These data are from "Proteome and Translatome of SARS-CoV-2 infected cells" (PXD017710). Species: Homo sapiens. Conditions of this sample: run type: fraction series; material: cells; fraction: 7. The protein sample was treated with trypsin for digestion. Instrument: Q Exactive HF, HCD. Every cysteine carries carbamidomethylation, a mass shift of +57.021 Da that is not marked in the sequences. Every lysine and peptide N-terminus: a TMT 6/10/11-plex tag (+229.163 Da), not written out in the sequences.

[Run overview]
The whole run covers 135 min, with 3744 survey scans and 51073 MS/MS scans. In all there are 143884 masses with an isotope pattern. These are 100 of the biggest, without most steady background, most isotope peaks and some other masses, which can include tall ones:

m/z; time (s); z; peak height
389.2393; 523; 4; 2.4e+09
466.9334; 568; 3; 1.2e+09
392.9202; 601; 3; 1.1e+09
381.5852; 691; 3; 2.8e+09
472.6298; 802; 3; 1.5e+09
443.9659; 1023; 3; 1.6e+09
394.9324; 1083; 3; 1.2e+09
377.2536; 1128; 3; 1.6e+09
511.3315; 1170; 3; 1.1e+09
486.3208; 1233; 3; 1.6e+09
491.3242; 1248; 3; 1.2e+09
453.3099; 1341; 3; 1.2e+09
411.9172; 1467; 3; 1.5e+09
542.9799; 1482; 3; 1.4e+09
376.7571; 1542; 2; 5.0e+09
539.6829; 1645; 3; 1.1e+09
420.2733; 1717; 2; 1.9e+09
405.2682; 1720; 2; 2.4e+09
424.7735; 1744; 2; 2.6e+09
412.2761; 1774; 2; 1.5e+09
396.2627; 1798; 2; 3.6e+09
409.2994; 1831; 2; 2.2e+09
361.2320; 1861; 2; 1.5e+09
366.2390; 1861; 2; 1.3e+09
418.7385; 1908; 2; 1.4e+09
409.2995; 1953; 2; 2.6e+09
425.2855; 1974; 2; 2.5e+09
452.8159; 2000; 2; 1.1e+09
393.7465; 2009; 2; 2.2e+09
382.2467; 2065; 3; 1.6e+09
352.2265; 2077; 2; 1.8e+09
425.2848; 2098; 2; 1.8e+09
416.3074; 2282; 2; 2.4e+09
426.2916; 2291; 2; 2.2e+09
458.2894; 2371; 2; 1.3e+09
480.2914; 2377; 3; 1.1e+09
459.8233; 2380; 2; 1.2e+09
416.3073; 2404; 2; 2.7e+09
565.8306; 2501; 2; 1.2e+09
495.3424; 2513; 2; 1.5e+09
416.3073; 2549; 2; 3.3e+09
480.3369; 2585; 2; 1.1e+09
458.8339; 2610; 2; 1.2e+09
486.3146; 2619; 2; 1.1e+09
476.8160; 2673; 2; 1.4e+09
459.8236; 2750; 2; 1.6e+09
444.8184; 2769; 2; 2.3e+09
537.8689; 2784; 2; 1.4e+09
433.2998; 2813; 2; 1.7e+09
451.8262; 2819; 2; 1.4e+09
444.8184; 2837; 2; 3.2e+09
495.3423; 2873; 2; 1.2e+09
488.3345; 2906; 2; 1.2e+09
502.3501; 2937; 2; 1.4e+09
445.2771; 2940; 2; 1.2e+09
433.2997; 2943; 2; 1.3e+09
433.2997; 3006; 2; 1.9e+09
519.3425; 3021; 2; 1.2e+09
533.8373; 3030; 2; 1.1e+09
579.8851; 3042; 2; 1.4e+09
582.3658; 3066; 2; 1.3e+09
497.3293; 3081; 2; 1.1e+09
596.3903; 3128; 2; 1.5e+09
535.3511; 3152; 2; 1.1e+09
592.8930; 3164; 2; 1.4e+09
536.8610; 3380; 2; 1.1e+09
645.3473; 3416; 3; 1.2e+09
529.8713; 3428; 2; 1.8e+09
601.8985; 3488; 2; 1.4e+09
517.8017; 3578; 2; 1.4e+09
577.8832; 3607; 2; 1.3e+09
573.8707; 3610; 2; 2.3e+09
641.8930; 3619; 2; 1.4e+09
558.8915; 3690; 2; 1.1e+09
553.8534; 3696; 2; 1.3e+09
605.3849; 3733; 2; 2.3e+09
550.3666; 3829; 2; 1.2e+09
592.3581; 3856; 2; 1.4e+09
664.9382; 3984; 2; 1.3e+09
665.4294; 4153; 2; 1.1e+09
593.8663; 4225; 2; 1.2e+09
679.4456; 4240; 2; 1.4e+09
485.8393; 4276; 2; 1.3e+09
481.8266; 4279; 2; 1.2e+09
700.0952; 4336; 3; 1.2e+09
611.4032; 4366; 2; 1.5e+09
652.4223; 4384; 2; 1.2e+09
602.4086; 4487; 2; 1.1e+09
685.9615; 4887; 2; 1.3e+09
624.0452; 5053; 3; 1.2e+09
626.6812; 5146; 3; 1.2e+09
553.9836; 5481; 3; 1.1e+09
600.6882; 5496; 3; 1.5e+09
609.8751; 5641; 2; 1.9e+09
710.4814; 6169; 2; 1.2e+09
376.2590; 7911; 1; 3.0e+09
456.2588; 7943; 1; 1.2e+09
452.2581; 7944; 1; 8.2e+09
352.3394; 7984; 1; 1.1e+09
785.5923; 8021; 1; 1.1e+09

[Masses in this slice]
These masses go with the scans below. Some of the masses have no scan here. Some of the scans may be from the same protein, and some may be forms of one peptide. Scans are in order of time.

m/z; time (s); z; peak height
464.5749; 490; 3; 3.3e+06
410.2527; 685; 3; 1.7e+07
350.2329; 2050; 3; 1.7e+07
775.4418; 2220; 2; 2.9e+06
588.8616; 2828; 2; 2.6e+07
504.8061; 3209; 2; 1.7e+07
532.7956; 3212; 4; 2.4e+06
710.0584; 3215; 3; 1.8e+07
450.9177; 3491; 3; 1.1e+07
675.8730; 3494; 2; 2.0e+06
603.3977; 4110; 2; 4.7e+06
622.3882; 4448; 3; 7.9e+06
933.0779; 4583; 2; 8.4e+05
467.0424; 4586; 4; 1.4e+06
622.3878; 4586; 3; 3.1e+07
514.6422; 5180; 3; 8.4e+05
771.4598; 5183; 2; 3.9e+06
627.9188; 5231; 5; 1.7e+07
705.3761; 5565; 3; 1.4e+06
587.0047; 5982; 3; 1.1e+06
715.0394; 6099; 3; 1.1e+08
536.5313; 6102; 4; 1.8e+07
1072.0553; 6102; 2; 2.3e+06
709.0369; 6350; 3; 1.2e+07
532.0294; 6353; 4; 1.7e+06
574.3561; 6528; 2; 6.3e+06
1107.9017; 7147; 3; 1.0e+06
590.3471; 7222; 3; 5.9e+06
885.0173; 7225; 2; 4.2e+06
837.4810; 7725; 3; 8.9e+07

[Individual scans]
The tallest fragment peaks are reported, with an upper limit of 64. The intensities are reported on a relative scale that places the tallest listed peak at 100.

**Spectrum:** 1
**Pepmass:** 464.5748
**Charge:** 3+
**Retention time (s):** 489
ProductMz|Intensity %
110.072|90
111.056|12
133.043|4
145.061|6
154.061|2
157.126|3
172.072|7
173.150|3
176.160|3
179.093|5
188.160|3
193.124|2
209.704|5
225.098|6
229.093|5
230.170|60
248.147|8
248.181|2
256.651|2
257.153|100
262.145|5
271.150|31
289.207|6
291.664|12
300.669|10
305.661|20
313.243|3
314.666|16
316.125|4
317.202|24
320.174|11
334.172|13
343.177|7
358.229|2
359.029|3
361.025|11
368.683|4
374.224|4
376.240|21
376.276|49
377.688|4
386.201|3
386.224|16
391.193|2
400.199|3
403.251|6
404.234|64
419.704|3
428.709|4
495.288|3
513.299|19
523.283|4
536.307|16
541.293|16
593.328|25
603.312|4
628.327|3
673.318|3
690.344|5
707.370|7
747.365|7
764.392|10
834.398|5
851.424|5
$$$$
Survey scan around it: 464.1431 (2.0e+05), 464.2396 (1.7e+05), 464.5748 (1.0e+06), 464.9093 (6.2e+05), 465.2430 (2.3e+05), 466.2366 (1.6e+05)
Suggested sequence: SSHSGNGCK 0.99
Peaks accounted for: [(110.072, "H immonium"), (133.043, "C(cam) immonium"), (145.061, "int SG"), (172.072, "int GN"), (225.098, "int SH"), (229.093, "int GNG"), (230.170, "intact tag"), (262.145, "b(3)-H2O^2+"), (271.150, "b(3)^2+"), (289.207, "a(1)"), (305.661, "b(4)-H2O^2+"), (314.666, "b(4)^2+"), (316.125, "int SGNG"), (317.202, "b(1)"), (334.172, "b(5)-H2O^2+"), (343.177, "b(5)^2+"), (376.240, "a(2)"), (376.276, "y(1)"), (386.224, "b(2)-H2O"), (391.193, "b(6)-H2O^2+"), (400.199, "b(6)^2+"), (404.234, "b(2)"), (419.704, "b(7)-H2O^2+"), (428.709, "b(7)^2+"), (513.299, "a(3)"), (523.283, "b(3)-H2O"), (536.307, "y(2)"), (541.293, "b(3)"), (593.328, "y(3)"), (628.327, "b(4)"), (690.344, "y(4)-NH3"), (707.370, "y(4)"), (747.365, "y(5)-NH3"), (764.392, "y(5)"), (834.398, "y(6)-NH3"), (851.424, "y(6)")]

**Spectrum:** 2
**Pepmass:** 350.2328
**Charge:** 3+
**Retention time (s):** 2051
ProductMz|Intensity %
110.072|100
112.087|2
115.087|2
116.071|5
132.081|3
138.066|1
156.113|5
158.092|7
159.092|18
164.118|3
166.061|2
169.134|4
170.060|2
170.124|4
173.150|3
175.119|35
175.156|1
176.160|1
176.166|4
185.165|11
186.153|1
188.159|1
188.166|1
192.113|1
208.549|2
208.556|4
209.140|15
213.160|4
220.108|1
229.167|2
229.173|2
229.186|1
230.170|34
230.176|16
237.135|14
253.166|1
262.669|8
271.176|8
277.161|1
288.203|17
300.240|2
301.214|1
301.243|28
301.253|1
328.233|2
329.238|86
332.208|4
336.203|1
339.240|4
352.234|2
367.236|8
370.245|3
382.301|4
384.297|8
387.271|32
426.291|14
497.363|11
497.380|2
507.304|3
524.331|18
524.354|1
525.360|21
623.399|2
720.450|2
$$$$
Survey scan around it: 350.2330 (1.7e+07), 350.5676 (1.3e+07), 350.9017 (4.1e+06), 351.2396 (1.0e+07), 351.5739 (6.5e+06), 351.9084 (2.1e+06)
Suggested sequence: VPVHVIR 0.99
Peaks accounted for: [(110.072, "H immonium"), (112.087, "R-NH3 immonium"), (158.092, "y(1)-NH3"), (175.119, "y(1)"), (185.165, "int VI-CO"), (209.140, "int VH-CO"), (213.160, "int VI"), (230.170, "intact tag"), (237.135, "int VH"), (262.669, "y(4)^2+"), (271.176, "y(2)-NH3"), (288.203, "y(2)"), (301.243, "a(1)"), (329.238, "b(1)"), (336.203, "int VHV"), (370.245, "y(3)-NH3"), (387.271, "y(3)"), (426.291, "b(2)"), (497.363, "a(3)"), (507.304, "y(4)-NH3"), (524.331, "y(4)"), (525.360, "b(3)"), (623.399, "y(5)"), (720.450, "y(6)")]

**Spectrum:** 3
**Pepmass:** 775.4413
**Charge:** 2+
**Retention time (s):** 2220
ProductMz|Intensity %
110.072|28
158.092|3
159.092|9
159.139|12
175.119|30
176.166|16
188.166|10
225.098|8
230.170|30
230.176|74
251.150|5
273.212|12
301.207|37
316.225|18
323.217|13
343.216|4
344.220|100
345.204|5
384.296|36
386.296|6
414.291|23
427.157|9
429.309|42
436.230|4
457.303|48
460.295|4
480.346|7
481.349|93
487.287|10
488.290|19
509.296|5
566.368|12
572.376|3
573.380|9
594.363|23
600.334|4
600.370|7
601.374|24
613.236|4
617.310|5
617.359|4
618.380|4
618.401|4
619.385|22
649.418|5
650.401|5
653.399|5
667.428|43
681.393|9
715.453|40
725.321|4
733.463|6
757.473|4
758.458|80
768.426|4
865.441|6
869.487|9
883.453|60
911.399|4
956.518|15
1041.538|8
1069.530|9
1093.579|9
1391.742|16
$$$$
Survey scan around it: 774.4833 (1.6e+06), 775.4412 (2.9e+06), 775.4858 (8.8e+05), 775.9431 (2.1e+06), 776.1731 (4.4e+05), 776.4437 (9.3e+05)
Suggested sequence: no confident match

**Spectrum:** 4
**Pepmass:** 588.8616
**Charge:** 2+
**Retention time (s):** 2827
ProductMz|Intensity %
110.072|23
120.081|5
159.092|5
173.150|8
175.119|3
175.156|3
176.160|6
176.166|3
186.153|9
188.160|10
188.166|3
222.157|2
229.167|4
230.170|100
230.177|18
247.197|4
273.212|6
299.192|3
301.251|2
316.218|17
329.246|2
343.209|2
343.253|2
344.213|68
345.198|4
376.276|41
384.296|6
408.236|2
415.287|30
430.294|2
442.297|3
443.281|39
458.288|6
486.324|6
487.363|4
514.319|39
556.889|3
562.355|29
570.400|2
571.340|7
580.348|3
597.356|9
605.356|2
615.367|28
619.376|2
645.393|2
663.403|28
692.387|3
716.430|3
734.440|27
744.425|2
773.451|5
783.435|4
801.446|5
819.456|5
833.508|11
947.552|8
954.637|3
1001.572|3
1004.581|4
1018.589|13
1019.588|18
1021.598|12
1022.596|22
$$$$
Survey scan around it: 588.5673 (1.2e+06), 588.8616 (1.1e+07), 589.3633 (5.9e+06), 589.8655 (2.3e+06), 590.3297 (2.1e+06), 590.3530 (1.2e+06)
Suggested sequence: not identified

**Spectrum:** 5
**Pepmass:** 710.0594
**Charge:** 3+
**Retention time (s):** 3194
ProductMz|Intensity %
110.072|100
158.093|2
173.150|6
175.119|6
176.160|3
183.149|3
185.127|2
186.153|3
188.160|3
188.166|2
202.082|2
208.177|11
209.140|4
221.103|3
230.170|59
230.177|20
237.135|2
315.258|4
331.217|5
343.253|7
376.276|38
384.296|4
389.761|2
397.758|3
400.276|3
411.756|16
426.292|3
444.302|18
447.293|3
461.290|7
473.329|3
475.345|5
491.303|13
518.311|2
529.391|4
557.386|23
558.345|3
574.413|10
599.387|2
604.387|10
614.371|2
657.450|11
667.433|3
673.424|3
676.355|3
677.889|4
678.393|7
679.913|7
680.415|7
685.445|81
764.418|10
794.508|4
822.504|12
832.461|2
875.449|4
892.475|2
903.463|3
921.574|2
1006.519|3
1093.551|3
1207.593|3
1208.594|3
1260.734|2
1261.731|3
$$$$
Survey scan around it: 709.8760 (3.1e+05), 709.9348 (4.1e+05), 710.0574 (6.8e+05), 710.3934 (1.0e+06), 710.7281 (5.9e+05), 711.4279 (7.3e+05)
Suggested sequence: LTLQHVNSNQCLDK 0.99
Peaks accounted for: [(110.072, "H immonium"), (202.082, "int NS"), (209.140, "int HV-CO"), (230.170, "intact tag"), (237.135, "int HV"), (315.258, "a(1)"), (343.253, "b(1)"), (376.276, "y(1)"), (411.756, "b(5)^2+"), (426.292, "b(2)-H2O"), (444.302, "b(2)"), (461.290, "b(6)^2+"), (491.303, "y(2)"), (518.311, "b(7)^2+"), (529.391, "a(3)"), (557.386, "b(3)"), (604.387, "y(3)"), (657.450, "a(4)"), (667.433, "b(4)-H2O"), (685.445, "b(4)"), (764.418, "y(4)"), (794.508, "a(5)"), (822.504, "b(5)"), (875.449, "y(5)-NH3"), (892.475, "y(5)"), (921.574, "b(6)"), (1006.519, "y(6)"), (1093.551, "y(7)"), (1207.593, "y(8)"), (1208.594, "y(8) M+1")]

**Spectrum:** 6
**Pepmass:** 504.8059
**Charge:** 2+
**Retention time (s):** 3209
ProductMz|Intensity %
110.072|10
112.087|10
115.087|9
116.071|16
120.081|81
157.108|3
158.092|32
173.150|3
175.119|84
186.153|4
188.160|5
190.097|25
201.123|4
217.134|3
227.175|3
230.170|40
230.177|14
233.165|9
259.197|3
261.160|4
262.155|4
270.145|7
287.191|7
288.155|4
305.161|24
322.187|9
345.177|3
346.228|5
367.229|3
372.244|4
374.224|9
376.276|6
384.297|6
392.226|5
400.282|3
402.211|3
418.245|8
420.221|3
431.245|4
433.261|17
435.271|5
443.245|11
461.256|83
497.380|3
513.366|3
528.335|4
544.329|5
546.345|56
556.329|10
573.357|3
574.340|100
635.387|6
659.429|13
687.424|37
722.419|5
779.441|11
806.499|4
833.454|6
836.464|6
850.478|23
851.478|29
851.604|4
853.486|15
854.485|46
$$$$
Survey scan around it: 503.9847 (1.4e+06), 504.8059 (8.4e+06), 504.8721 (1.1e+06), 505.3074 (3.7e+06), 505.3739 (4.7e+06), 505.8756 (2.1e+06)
Suggested sequence: GSSLLFR 0.95
Peaks accounted for: [(112.087, "R-NH3 immonium"), (120.081, "F immonium"), (157.108, "y(1)-H2O"), (158.092, "y(1)-NH3"), (175.119, "y(1)"), (201.123, "int SL"), (227.175, "int LL"), (230.170, "intact tag"), (233.165, "int LF-CO"), (259.197, "a(1)"), (261.160, "int LF"), (270.145, "int SSL-H2O"), (287.191, "b(1)"), (288.155, "int SSL"), (305.161, "y(2)-NH3"), (322.187, "y(2)"), (346.228, "a(2)"), (374.224, "b(2)"), (418.245, "y(3)-NH3"), (433.261, "a(3)"), (435.271, "y(3)"), (443.245, "b(3)-H2O"), (461.256, "b(3)"), (546.345, "a(4)"), (556.329, "b(4)-H2O"), (574.340, "b(4)"), (635.387, "y(5)"), (659.429, "a(5)"), (687.424, "b(5)"), (722.419, "y(6)")]

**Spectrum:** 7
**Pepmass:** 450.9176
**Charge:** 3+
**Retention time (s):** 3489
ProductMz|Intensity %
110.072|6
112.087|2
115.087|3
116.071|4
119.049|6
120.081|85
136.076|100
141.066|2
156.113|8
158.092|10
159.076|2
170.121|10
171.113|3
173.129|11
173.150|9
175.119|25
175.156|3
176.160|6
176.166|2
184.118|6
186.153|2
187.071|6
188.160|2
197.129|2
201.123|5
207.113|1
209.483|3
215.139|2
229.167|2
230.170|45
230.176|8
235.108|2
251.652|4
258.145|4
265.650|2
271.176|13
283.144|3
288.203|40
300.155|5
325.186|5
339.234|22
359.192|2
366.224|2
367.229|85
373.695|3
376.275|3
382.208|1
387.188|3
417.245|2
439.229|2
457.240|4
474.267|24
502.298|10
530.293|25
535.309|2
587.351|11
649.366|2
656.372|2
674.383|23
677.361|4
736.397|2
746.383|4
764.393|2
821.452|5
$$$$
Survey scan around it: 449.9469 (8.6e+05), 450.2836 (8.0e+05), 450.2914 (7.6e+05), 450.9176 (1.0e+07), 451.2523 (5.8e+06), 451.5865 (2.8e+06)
Suggested sequence: HYFSLGEIR 0.99
Peaks accounted for: [(110.072, "H immonium"), (112.087, "R-NH3 immonium"), (120.081, "F immonium"), (136.076, "Y immonium"), (158.092, "y(1)-NH3"), (159.076, "int GE-CO"), (171.113, "int LG"), (173.129, "int SL-CO"), (175.119, "y(1)"), (184.118, "b(1)^2+"), (187.071, "int GE"), (201.123, "int SL"), (207.113, "int FS-CO"), (230.170, "intact tag"), (235.108, "int FS"), (258.145, "int SLG"), (265.650, "b(2)^2+"), (271.176, "y(2)-NH3"), (288.203, "y(2)"), (300.155, "int LGE"), (339.234, "a(1)"), (367.229, "b(1)"), (373.695, "b(4)-H2O^2+"), (387.188, "int SLGE"), (417.245, "y(3)"), (457.240, "y(4)-NH3"), (474.267, "y(4)"), (502.298, "a(2)"), (530.293, "b(2)"), (587.351, "y(5)"), (649.366, "a(3)"), (656.372, "y(6)-H2O"), (674.383, "y(6)"), (677.361, "b(3)"), (736.397, "a(4)"), (746.383, "b(4)-H2O"), (764.393, "b(4)"), (821.452, "y(7)")]

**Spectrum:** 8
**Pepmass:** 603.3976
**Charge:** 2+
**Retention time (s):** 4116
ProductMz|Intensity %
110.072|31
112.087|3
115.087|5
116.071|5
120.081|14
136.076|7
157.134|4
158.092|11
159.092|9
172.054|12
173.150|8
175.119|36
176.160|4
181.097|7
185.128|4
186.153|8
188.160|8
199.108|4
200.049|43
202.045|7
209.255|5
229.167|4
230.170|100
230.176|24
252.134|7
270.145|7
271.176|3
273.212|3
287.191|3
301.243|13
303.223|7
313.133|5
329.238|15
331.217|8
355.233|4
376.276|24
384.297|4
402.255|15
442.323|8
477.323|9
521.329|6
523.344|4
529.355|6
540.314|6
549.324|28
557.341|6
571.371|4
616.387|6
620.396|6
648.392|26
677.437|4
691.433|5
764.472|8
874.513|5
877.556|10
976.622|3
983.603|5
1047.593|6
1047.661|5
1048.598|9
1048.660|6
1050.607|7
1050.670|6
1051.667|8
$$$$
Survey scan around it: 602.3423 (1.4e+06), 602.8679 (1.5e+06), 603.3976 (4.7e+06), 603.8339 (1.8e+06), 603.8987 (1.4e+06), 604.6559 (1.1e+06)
Suggested sequence: VLSSLTK 0.99
Peaks accounted for: [(230.170, "intact tag"), (301.243, "a(1)"), (329.238, "b(1)"), (376.276, "y(1)"), (442.323, "b(2)"), (477.323, "y(2)"), (529.355, "b(3)"), (616.387, "b(4)"), (677.437, "y(4)"), (764.472, "y(5)"), (877.556, "y(6)")]
Probable second peptide in the scan: TAFVPTALR [z=2] - y(1) 175.119, b(2) 402.255, b(3) 549.324, y(5) 557.341, b(4) 648.392, y(8) 874.513

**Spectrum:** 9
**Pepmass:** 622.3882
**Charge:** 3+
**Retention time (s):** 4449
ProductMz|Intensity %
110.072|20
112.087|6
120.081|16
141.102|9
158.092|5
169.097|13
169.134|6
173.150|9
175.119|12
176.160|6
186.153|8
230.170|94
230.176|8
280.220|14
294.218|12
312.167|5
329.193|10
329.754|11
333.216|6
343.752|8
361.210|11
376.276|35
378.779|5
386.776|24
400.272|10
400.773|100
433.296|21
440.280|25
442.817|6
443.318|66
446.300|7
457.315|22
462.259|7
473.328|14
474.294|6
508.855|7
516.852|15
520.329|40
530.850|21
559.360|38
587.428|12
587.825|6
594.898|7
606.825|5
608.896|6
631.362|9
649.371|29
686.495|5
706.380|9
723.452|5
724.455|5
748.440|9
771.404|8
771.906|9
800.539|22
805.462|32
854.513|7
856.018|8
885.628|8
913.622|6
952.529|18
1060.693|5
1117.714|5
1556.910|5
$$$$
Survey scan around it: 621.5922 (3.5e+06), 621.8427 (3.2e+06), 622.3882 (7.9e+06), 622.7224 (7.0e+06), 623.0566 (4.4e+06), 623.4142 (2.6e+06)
Suggested sequence: KVNIFGVESGK 0.99
Peaks accounted for: [(120.081, "F immonium"), (230.170, "intact tag"), (294.218, "b(1)^2+"), (343.752, "b(2)^2+"), (376.276, "y(1)"), (400.773, "b(3)^2+"), (433.296, "y(2)"), (457.315, "b(4)^2+"), (520.329, "y(3)"), (530.850, "b(5)^2+"), (559.360, "b(6)^2+"), (587.428, "b(1)"), (608.896, "b(7)^2+"), (631.362, "y(4)-H2O"), (649.371, "y(4)"), (686.495, "b(2)"), (748.440, "y(5)"), (800.539, "b(3)"), (805.462, "y(6)"), (885.628, "a(4)"), (913.622, "b(4)"), (952.529, "y(7)"), (1060.693, "b(5)"), (1117.714, "b(6)")]

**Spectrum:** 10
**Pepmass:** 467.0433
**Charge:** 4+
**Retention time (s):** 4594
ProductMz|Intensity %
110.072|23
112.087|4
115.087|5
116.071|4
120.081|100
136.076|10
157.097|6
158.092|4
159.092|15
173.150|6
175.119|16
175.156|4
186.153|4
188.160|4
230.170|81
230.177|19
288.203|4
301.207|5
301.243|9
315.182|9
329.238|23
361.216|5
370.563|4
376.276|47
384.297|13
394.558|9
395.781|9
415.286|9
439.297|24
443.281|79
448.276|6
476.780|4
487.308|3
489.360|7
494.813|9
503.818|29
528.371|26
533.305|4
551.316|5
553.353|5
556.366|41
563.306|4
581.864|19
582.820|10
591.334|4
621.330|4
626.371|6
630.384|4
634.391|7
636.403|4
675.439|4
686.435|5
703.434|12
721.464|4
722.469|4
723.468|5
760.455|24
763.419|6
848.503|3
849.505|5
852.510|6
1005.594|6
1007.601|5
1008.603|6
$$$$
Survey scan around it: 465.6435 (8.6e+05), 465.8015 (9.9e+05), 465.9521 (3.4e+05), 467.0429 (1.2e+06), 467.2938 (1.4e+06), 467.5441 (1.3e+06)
Suggested sequence: VNIFGVESGKK 0.99
Peaks accounted for: [(120.081, "F immonium"), (157.097, "int GV"), (230.170, "intact tag"), (301.243, "a(1)"), (329.238, "b(1)"), (376.276, "y(1)"), (395.781, "y(3)^2+"), (415.286, "a(2)"), (439.297, "y(4)^2+"), (443.281, "b(2)"), (494.813, "y(5)-H2O^2+"), (503.818, "y(5)^2+"), (528.371, "a(3)"), (553.353, "y(6)^2+"), (556.366, "b(3)"), (581.864, "y(7)^2+"), (675.439, "a(4)"), (703.434, "b(4)"), (760.455, "b(5)")]

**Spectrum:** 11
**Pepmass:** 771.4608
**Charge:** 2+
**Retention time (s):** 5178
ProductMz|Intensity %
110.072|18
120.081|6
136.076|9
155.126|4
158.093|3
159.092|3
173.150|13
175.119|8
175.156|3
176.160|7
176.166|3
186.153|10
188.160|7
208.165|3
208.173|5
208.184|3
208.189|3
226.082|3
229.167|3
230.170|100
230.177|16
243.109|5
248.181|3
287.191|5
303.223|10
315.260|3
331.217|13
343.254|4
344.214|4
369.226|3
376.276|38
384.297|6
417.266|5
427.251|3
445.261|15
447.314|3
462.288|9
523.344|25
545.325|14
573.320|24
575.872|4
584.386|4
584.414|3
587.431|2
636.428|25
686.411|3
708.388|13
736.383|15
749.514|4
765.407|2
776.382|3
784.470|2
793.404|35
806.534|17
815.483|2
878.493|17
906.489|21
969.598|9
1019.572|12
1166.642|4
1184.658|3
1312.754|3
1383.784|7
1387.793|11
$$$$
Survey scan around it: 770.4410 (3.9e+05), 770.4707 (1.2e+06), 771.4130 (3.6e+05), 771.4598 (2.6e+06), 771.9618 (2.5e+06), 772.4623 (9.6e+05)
Suggested sequence: TNQYGILFK 0.99
Peaks accounted for: [(120.081, "F immonium"), (136.076, "Y immonium"), (230.170, "intact tag"), (243.109, "int NQ"), (303.223, "a(1)"), (331.217, "b(1)"), (376.276, "y(1)"), (417.266, "a(2)"), (427.251, "b(2)-H2O"), (445.261, "b(2)"), (523.344, "y(2)"), (545.325, "a(3)"), (573.320, "b(3)"), (636.428, "y(3)"), (708.388, "a(4)"), (736.383, "b(4)"), (749.514, "y(4)"), (765.407, "a(5)"), (776.382, "b(5)-NH3"), (793.404, "b(5)"), (806.534, "y(5)"), (878.493, "a(6)"), (906.489, "b(6)"), (969.598, "y(6)"), (1019.572, "b(7)"), (1166.642, "b(8)")]

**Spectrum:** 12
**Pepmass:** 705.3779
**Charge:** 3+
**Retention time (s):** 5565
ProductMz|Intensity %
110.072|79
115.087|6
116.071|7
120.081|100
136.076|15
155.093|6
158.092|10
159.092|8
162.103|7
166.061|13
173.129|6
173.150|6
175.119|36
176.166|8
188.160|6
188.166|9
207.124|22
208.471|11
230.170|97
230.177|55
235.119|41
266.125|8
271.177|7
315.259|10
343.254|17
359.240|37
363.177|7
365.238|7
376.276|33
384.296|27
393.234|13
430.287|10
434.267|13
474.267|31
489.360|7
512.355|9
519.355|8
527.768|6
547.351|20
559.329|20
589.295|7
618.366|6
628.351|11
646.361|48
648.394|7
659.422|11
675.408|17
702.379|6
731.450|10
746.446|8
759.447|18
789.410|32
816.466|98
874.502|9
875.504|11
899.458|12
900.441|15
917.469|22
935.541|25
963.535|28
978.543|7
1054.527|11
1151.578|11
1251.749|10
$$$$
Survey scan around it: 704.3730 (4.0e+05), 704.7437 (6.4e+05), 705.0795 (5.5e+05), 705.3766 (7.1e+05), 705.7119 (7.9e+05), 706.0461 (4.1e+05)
Suggested sequence: LSESLGFPHQSLDDALR 0.99
Peaks accounted for: [(110.072, "H immonium"), (120.081, "F immonium"), (158.092, "y(1)-NH3"), (175.119, "y(1)"), (207.124, "int PH-CO"), (230.170, "intact tag"), (235.119, "int PH"), (266.125, "int HQ"), (271.177, "y(2)-NH3"), (315.259, "a(1)"), (343.254, "b(1)"), (359.240, "y(3)"), (363.177, "int PHQ"), (430.287, "b(2)"), (474.267, "y(4)"), (527.768, "y(9)^2+"), (559.329, "b(3)"), (589.295, "y(5)"), (618.366, "a(4)"), (628.351, "b(4)-H2O"), (646.361, "b(4)"), (702.379, "y(6)"), (731.450, "a(5)"), (759.447, "b(5)"), (789.410, "y(7)"), (816.466, "b(6)"), (899.458, "y(8)-H2O"), (900.441, "y(8)-NH3"), (917.469, "y(8)"), (935.541, "a(7)"), (963.535, "b(7)"), (1054.527, "y(9)"), (1151.578, "y(10)")]

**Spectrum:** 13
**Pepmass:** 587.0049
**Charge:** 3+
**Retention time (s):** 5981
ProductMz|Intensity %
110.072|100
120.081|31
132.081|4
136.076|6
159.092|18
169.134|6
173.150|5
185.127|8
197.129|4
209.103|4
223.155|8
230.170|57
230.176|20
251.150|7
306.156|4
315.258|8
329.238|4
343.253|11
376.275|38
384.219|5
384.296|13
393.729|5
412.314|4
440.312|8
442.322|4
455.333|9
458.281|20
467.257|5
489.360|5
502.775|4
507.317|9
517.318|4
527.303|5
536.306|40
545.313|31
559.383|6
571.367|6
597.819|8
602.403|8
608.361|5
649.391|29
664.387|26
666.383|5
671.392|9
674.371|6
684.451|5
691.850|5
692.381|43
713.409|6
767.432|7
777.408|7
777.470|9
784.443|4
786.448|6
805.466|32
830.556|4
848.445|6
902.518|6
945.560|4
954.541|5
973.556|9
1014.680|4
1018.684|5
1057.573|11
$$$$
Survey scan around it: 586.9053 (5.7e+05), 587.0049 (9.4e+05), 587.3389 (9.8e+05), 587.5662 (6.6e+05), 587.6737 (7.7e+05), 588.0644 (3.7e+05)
Suggested sequence: LDSFLPAHLCK 0.99
Peaks accounted for: [(110.072, "H immonium"), (120.081, "F immonium"), (209.103, "int AH"), (223.155, "int HL-CO"), (230.170, "intact tag"), (251.150, "int HL"), (306.156, "int PAH"), (315.258, "a(1)"), (343.253, "b(1)"), (376.275, "y(1)"), (393.729, "y(4)^2+"), (458.281, "b(2)"), (517.318, "a(3)"), (527.303, "b(3)-H2O"), (536.306, "y(2)"), (545.313, "b(3)"), (649.391, "y(3)"), (664.387, "a(4)"), (674.371, "b(4)-H2O"), (692.381, "b(4)"), (777.470, "a(5)"), (786.448, "y(4)"), (805.466, "b(5)"), (902.518, "b(6)"), (945.560, "a(7)"), (954.541, "y(6)"), (973.556, "b(7)")]

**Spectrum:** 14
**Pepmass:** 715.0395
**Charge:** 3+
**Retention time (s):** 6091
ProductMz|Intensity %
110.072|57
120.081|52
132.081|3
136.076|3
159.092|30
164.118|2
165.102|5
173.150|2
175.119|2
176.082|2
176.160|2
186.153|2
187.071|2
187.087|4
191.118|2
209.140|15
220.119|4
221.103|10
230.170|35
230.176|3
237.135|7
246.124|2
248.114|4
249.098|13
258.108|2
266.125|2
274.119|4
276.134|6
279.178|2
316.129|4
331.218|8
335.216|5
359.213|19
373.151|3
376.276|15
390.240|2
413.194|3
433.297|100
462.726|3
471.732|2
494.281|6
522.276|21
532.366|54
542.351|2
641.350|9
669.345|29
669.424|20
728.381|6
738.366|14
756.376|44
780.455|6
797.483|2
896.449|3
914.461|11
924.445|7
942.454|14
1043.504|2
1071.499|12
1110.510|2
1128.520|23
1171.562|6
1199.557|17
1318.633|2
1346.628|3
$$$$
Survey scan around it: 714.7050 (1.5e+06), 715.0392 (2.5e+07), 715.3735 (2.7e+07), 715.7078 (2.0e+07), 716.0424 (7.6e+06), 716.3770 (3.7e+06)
Suggested sequence: EYFSWEGAFQHVGK 0.99
Peaks accounted for: [(110.072, "H immonium"), (120.081, "F immonium"), (136.076, "Y immonium"), (159.092, "W immonium"), (187.071, "int EG"), (209.140, "int HV-CO"), (230.170, "intact tag"), (237.135, "int HV"), (246.124, "int SW-CO"), (258.108, "int EGA"), (266.125, "int QH"), (274.119, "int SW"), (276.134, "int FQ"), (316.129, "int WE"), (331.218, "a(1)"), (335.216, "y(4)^2+"), (359.213, "b(1)"), (373.151, "int WEG"), (376.276, "y(1)"), (413.194, "int FQH"), (433.297, "y(2)"), (494.281, "a(2)"), (522.276, "b(2)"), (532.366, "y(3)"), (641.350, "a(3)"), (669.345, "b(3)"), (669.424, "y(4)"), (728.381, "a(4)"), (738.366, "b(4)-H2O"), (756.376, "b(4)"), (780.455, "y(5)-NH3"), (797.483, "y(5)"), (914.461, "a(5)"), (924.445, "b(5)-H2O"), (942.454, "b(5)"), (1043.504, "a(6)"), (1071.499, "b(6)"), (1110.510, "b(7)-H2O"), (1128.520, "b(7)"), (1171.562, "a(8)"), (1199.557, "b(8)"), (1318.633, "a(9)"), (1346.628, "b(9)")]

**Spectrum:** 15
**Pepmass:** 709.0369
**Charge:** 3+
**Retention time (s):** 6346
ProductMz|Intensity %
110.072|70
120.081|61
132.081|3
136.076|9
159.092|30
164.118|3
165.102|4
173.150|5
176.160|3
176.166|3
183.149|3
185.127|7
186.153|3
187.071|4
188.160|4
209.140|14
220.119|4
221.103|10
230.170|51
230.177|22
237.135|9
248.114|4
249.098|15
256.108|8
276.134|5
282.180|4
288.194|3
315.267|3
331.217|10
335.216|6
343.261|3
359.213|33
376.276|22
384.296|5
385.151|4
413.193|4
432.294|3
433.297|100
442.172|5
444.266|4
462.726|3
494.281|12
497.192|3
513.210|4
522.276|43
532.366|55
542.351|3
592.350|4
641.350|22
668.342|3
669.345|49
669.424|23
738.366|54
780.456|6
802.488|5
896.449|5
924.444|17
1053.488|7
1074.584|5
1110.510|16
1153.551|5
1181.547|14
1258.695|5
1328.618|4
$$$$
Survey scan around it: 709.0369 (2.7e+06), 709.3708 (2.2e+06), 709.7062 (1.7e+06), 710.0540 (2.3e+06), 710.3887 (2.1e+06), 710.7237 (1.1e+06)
Relative to scan 14, this peptide measures about 18.01 Da lighter. Recurring here: that scan's b(1), b(2), b(3), y(1), y(2), y(3), y(4) and y(4)^2+. Moved by the same mass: scan 14's b(4) to 738.366, b(5) to 924.444, b(6) to 1053.488, b(7) to 1110.510, b(8) to 1181.547.
Suggested sequence: EYFS(-h2o)WEGAFQHVGK 0.90
Peaks accounted for: [(110.072, "H immonium"), (120.081, "F immonium"), (136.076, "Y immonium"), (159.092, "W immonium"), (187.071, "int EG"), (209.140, "int HV-CO"), (230.170, "intact tag"), (237.135, "int HV"), (256.108, "int S(-h2o)W"), (276.134, "int FQ"), (331.217, "a(1)"), (335.216, "y(4)^2+"), (359.213, "b(1)"), (376.276, "y(1)"), (385.151, "int S(-h2o)WE"), (413.193, "int FQH"), (433.297, "y(2)"), (442.172, "int S(-h2o)WEG"), (494.281, "a(2)"), (522.276, "b(2)"), (532.366, "y(3)"), (641.350, "a(3)"), (669.345, "b(3)"), (669.424, "y(4)"), (738.366, "b(4)"), (780.456, "y(5)-NH3"), (896.449, "a(5)"), (924.444, "b(5)"), (1053.488, "b(6)"), (1110.510, "b(7)"), (1153.551, "a(8)"), (1181.547, "b(8)"), (1328.618, "b(9)")]

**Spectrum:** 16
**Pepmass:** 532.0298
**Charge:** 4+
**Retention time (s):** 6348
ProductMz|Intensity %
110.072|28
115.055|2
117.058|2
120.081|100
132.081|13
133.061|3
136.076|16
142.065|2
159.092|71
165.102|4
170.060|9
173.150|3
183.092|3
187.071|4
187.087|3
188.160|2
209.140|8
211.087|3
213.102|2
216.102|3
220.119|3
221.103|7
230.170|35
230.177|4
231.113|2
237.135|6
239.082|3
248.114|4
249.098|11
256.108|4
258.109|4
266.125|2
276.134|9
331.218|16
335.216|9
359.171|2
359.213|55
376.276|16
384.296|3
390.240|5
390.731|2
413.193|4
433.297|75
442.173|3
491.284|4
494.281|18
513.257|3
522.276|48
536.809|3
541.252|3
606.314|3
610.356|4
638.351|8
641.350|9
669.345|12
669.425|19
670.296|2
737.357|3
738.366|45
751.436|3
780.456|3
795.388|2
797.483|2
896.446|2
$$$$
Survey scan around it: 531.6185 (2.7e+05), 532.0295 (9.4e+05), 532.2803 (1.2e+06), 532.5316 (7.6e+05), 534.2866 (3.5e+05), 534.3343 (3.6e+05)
Same neutral mass as scan 15, in a different charge state and at about the same time. Shared peaks include scan 15's b(1), b(2), b(3), b(4), y(1), y(2), y(4) and y(4)^2+.
Suggested sequence: EYFS(-h2o)WEGAFQHVGK 0.85 or something unlisted 0.15
Peaks accounted for: [(110.072, "H immonium"), (120.081, "F immonium"), (136.076, "Y immonium"), (159.092, "W immonium"), (187.071, "int EG"), (209.140, "int HV-CO"), (230.170, "intact tag"), (237.135, "int HV"), (256.108, "int S(-h2o)W"), (258.109, "int EGA"), (266.125, "int QH"), (276.134, "int FQ"), (331.218, "a(1)"), (335.216, "y(4)^2+"), (359.213, "b(1)"), (376.276, "y(1)"), (390.731, "y(5)-NH3^2+"), (413.193, "int FQH"), (433.297, "y(2)"), (442.173, "int S(-h2o)WEG"), (494.281, "a(2)"), (522.276, "b(2)"), (536.809, "y(8)^2+"), (641.350, "a(3)"), (669.345, "b(3)"), (669.425, "y(4)"), (738.366, "b(4)"), (780.456, "y(5)-NH3"), (797.483, "y(5)")]

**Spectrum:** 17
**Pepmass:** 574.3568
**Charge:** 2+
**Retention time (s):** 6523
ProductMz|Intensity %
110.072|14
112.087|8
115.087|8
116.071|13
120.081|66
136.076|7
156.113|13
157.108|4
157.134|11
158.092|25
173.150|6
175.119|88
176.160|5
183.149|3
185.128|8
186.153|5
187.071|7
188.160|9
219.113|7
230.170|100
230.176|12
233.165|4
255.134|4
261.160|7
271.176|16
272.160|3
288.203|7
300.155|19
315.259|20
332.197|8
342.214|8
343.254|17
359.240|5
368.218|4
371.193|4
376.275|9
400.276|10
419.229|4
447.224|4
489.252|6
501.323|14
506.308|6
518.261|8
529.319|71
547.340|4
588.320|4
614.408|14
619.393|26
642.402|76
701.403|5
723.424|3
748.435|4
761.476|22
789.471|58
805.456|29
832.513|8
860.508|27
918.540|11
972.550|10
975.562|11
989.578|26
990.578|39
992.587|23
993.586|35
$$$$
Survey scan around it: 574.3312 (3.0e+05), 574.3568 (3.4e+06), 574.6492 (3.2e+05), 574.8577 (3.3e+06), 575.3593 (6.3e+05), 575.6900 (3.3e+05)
Suggested sequence: IGELFALR 0.99
Peaks accounted for: [(112.087, "R-NH3 immonium"), (120.081, "F immonium"), (157.108, "y(1)-H2O"), (157.134, "int AL-CO"), (158.092, "y(1)-NH3"), (175.119, "y(1)"), (185.128, "int AL"), (187.071, "int GE"), (219.113, "int FA"), (230.170, "intact tag"), (233.165, "int LF-CO"), (261.160, "int LF"), (271.176, "y(2)-NH3"), (288.203, "y(2)"), (300.155, "int GEL"), (315.259, "a(1)"), (332.197, "int LFA"), (342.214, "y(3)-NH3"), (343.254, "b(1)"), (359.240, "y(3)"), (400.276, "b(2)"), (447.224, "int GELF"), (501.323, "a(3)"), (506.308, "y(4)"), (529.319, "b(3)"), (614.408, "a(4)"), (619.393, "y(5)"), (642.402, "b(4)"), (748.435, "y(6)"), (761.476, "a(5)"), (789.471, "b(5)"), (805.456, "y(7)"), (832.513, "a(6)"), (860.508, "b(6)")]

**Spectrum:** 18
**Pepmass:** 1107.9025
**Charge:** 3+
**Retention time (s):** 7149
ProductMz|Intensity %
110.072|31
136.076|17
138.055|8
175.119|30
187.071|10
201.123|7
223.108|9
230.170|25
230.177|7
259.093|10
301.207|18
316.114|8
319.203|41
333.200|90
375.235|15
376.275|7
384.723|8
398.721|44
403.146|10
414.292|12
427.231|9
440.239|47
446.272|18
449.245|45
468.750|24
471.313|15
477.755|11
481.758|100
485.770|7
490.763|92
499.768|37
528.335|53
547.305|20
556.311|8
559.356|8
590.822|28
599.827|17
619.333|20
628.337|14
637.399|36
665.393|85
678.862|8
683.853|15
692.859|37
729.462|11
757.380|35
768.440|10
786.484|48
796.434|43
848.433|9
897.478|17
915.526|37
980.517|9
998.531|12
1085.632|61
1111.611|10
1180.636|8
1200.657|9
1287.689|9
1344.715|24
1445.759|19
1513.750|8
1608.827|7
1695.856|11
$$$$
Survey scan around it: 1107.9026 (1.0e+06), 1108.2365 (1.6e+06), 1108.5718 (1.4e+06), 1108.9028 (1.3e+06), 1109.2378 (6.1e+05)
Suggested sequence: ALGGHMTTLSGEEISYTGSDGIEGGLLASIR 0.99
Peaks accounted for: [(110.072, "H immonium"), (136.076, "Y immonium"), (175.119, "y(1)"), (187.071, "int GE"), (201.123, "int LS"), (230.170, "intact tag"), (259.093, "int EE"), (301.207, "b(1)"), (316.114, "int GEE"), (333.200, "b(5)^2+"), (375.235, "y(3)"), (398.721, "b(6)^2+"), (403.146, "int SGEE"), (414.292, "b(2)"), (440.239, "b(7)-H2O^2+"), (446.272, "y(4)"), (449.245, "b(7)^2+"), (471.313, "b(3)"), (490.763, "b(8)-H2O^2+"), (499.768, "b(8)^2+"), (528.335, "b(4)"), (547.305, "b(9)-H2O^2+"), (556.311, "b(9)^2+"), (559.356, "y(5)"), (590.822, "b(10)-H2O^2+"), (599.827, "b(10)^2+"), (619.333, "b(11)-H2O^2+"), (628.337, "b(11)^2+"), (637.399, "a(5)"), (665.393, "b(5)"), (683.853, "b(12)-H2O^2+"), (692.859, "b(12)^2+"), (729.462, "y(7)"), (757.380, "b(13)^2+"), (768.440, "a(6)"), (786.484, "y(8)"), (796.434, "b(6)"), (848.433, "y(17)^2+"), (897.478, "b(7)"), (915.526, "y(9)"), (980.517, "b(8)-H2O"), (998.531, "b(8)"), (1085.632, "y(11)"), (1111.611, "b(9)"), (1180.636, "b(10)-H2O"), (1200.657, "y(12)"), (1287.689, "y(13)"), (1344.715, "y(14)"), (1445.759, "y(15)"), (1513.750, "b(13)"), (1608.827, "y(16)"), (1695.856, "y(17)")]

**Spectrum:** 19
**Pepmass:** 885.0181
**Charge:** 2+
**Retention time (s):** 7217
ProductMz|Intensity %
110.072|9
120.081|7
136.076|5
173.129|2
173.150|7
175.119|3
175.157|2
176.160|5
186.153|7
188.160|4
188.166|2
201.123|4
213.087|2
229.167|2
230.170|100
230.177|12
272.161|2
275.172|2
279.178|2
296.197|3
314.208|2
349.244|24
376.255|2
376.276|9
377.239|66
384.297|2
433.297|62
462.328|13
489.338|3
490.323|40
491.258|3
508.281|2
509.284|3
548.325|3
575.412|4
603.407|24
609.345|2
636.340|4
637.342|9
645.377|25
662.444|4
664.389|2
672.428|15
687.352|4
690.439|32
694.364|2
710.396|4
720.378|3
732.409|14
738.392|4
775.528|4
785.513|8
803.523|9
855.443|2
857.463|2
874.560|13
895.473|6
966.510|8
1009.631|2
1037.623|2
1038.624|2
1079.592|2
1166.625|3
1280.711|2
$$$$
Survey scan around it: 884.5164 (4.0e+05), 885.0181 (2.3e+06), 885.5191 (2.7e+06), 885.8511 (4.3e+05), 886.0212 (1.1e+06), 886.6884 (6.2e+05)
Suggested sequence: FILSIAYSPDGK 0.99
Peaks accounted for: [(120.081, "F immonium"), (136.076, "Y immonium"), (173.129, "int LS-CO"), (201.123, "int LS"), (213.087, "int PD"), (230.170, "intact tag"), (272.161, "int SIA"), (296.197, "int ILS-H2O"), (314.208, "int ILS"), (349.244, "a(1)"), (376.276, "y(1)"), (377.239, "b(1)"), (433.297, "y(2)"), (462.328, "a(2)"), (490.323, "b(2)"), (548.325, "y(3)"), (575.412, "a(3)"), (603.407, "b(3)"), (645.377, "y(4)"), (662.444, "a(4)"), (672.428, "b(4)-H2O"), (690.439, "b(4)"), (732.409, "y(5)"), (775.528, "a(5)"), (785.513, "b(5)-H2O"), (803.523, "b(5)"), (874.560, "b(6)"), (895.473, "y(6)"), (966.510, "y(7)"), (1009.631, "a(7)"), (1037.623, "b(7)"), (1038.624, "b(7) M+1"), (1079.592, "y(8)"), (1166.625, "y(9)")]

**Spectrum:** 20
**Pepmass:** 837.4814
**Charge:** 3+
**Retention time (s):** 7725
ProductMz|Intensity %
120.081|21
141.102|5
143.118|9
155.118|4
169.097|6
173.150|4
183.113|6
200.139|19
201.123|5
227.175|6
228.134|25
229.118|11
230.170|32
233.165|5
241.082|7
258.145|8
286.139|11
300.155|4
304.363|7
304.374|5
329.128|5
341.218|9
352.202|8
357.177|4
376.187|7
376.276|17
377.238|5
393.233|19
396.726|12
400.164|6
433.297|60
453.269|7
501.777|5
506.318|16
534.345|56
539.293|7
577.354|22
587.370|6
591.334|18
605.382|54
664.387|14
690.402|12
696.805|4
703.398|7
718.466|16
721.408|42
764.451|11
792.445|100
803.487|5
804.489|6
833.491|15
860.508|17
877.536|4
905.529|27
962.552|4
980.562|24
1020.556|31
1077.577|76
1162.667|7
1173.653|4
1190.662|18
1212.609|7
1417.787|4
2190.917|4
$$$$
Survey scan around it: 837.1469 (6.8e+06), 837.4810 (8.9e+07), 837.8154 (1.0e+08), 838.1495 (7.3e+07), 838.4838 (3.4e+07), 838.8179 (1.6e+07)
Suggested sequence: YLASGAIDGIINIFDIATGK 0.99
Peaks accounted for: [(120.081, "F immonium"), (200.139, "int IN-CO"), (201.123, "int ID-CO"), (227.175, "int II"), (228.134, "int IN"), (229.118, "int ID"), (230.170, "intact tag"), (286.139, "int IDG"), (300.155, "int AID"), (341.218, "int IIN"), (357.177, "int GAID"), (376.187, "int IFD"), (376.276, "y(1)"), (393.233, "b(1)"), (433.297, "y(2)"), (506.318, "b(2)"), (534.345, "y(3)"), (577.354, "b(3)"), (587.370, "y(4)-H2O"), (605.382, "y(4)"), (664.387, "b(4)"), (703.398, "b(5)-H2O"), (718.466, "y(5)"), (721.408, "b(5)"), (764.451, "a(6)"), (792.445, "b(6)"), (833.491, "y(6)"), (877.536, "a(7)"), (905.529, "b(7)"), (962.552, "y(7)-H2O"), (980.562, "y(7)"), (1020.556, "b(8)"), (1077.577, "b(9)"), (1162.667, "a(10)"), (1190.662, "b(10)"), (1417.787, "b(12)")]

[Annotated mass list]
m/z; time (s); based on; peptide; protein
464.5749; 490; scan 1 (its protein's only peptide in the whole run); SSHSGNGCK; SC5D (rests on one peptide)
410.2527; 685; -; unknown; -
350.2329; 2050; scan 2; VPVHVIR; GALNT1
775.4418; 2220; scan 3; unknown; -
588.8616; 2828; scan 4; unknown; -
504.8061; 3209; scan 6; GSSLLFR; MTCH1 (or a close relative)
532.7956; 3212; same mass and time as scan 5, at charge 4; LTLQHVNSNQCLDK; GALNT1
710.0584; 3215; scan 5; LTLQHVNSNQCLDK; GALNT1
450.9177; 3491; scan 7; HYFSLGEIR; GALNT1
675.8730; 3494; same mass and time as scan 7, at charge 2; HYFSLGEIR; GALNT1
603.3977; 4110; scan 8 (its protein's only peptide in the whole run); VLSSLTK; TAF5 (rests on one peptide)
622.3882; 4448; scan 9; KVNIFGVESGK; SKIC8
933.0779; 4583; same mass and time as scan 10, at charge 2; VNIFGVESGKK; SKIC8
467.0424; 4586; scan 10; VNIFGVESGKK; SKIC8
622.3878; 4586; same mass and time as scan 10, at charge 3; VNIFGVESGKK; SKIC8
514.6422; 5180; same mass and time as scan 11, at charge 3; TNQYGILFK; SKIC8
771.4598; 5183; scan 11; TNQYGILFK; SKIC8
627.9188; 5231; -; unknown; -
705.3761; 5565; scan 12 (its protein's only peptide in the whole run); LSESLGFPHQSLDDALR; ARHGEF17 (rests on one peptide)
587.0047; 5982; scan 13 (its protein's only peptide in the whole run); LDSFLPAHLCK; FRMD8P1 (or a close relative) (rests on one peptide)
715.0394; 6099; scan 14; EYFSWEGAFQHVGK; EEF1G
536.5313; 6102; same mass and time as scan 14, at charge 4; EYFSWEGAFQHVGK; EEF1G
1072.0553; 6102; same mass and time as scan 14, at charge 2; EYFSWEGAFQHVGK; EEF1G
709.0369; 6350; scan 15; EYFS(-h2o)WEGAFQHVGK; EEF1G
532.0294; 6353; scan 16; EYFS(-h2o)WEGAFQHVGK; EEF1G
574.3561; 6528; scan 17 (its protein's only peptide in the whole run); IGELFALR; RMND1 (rests on one peptide)
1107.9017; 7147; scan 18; ALGGHMTTLSGEEISYTGSDGIEGGLLASIR; BPNT2
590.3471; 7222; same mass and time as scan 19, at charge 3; FILSIAYSPDGK; SKIC8
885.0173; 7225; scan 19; FILSIAYSPDGK; SKIC8
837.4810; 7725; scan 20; YLASGAIDGIINIFDIATGK; SKIC8

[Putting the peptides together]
- Scans 2, 5 and 7: 3 peptides of Polypeptide N-acetylgalactosaminyltransferase 1 (GALNT1, Q10472). These scans cover residues 176-182, 427-435 and 513-526 of its 559 residues.
- Scans 9, 10, 11, 19 and 20: 5 peptides of Superkiller complex protein 8 (SKIC8, Q9GZS3). These scans cover residues 2-10, 129-140 and 150-181 of its 305 residues.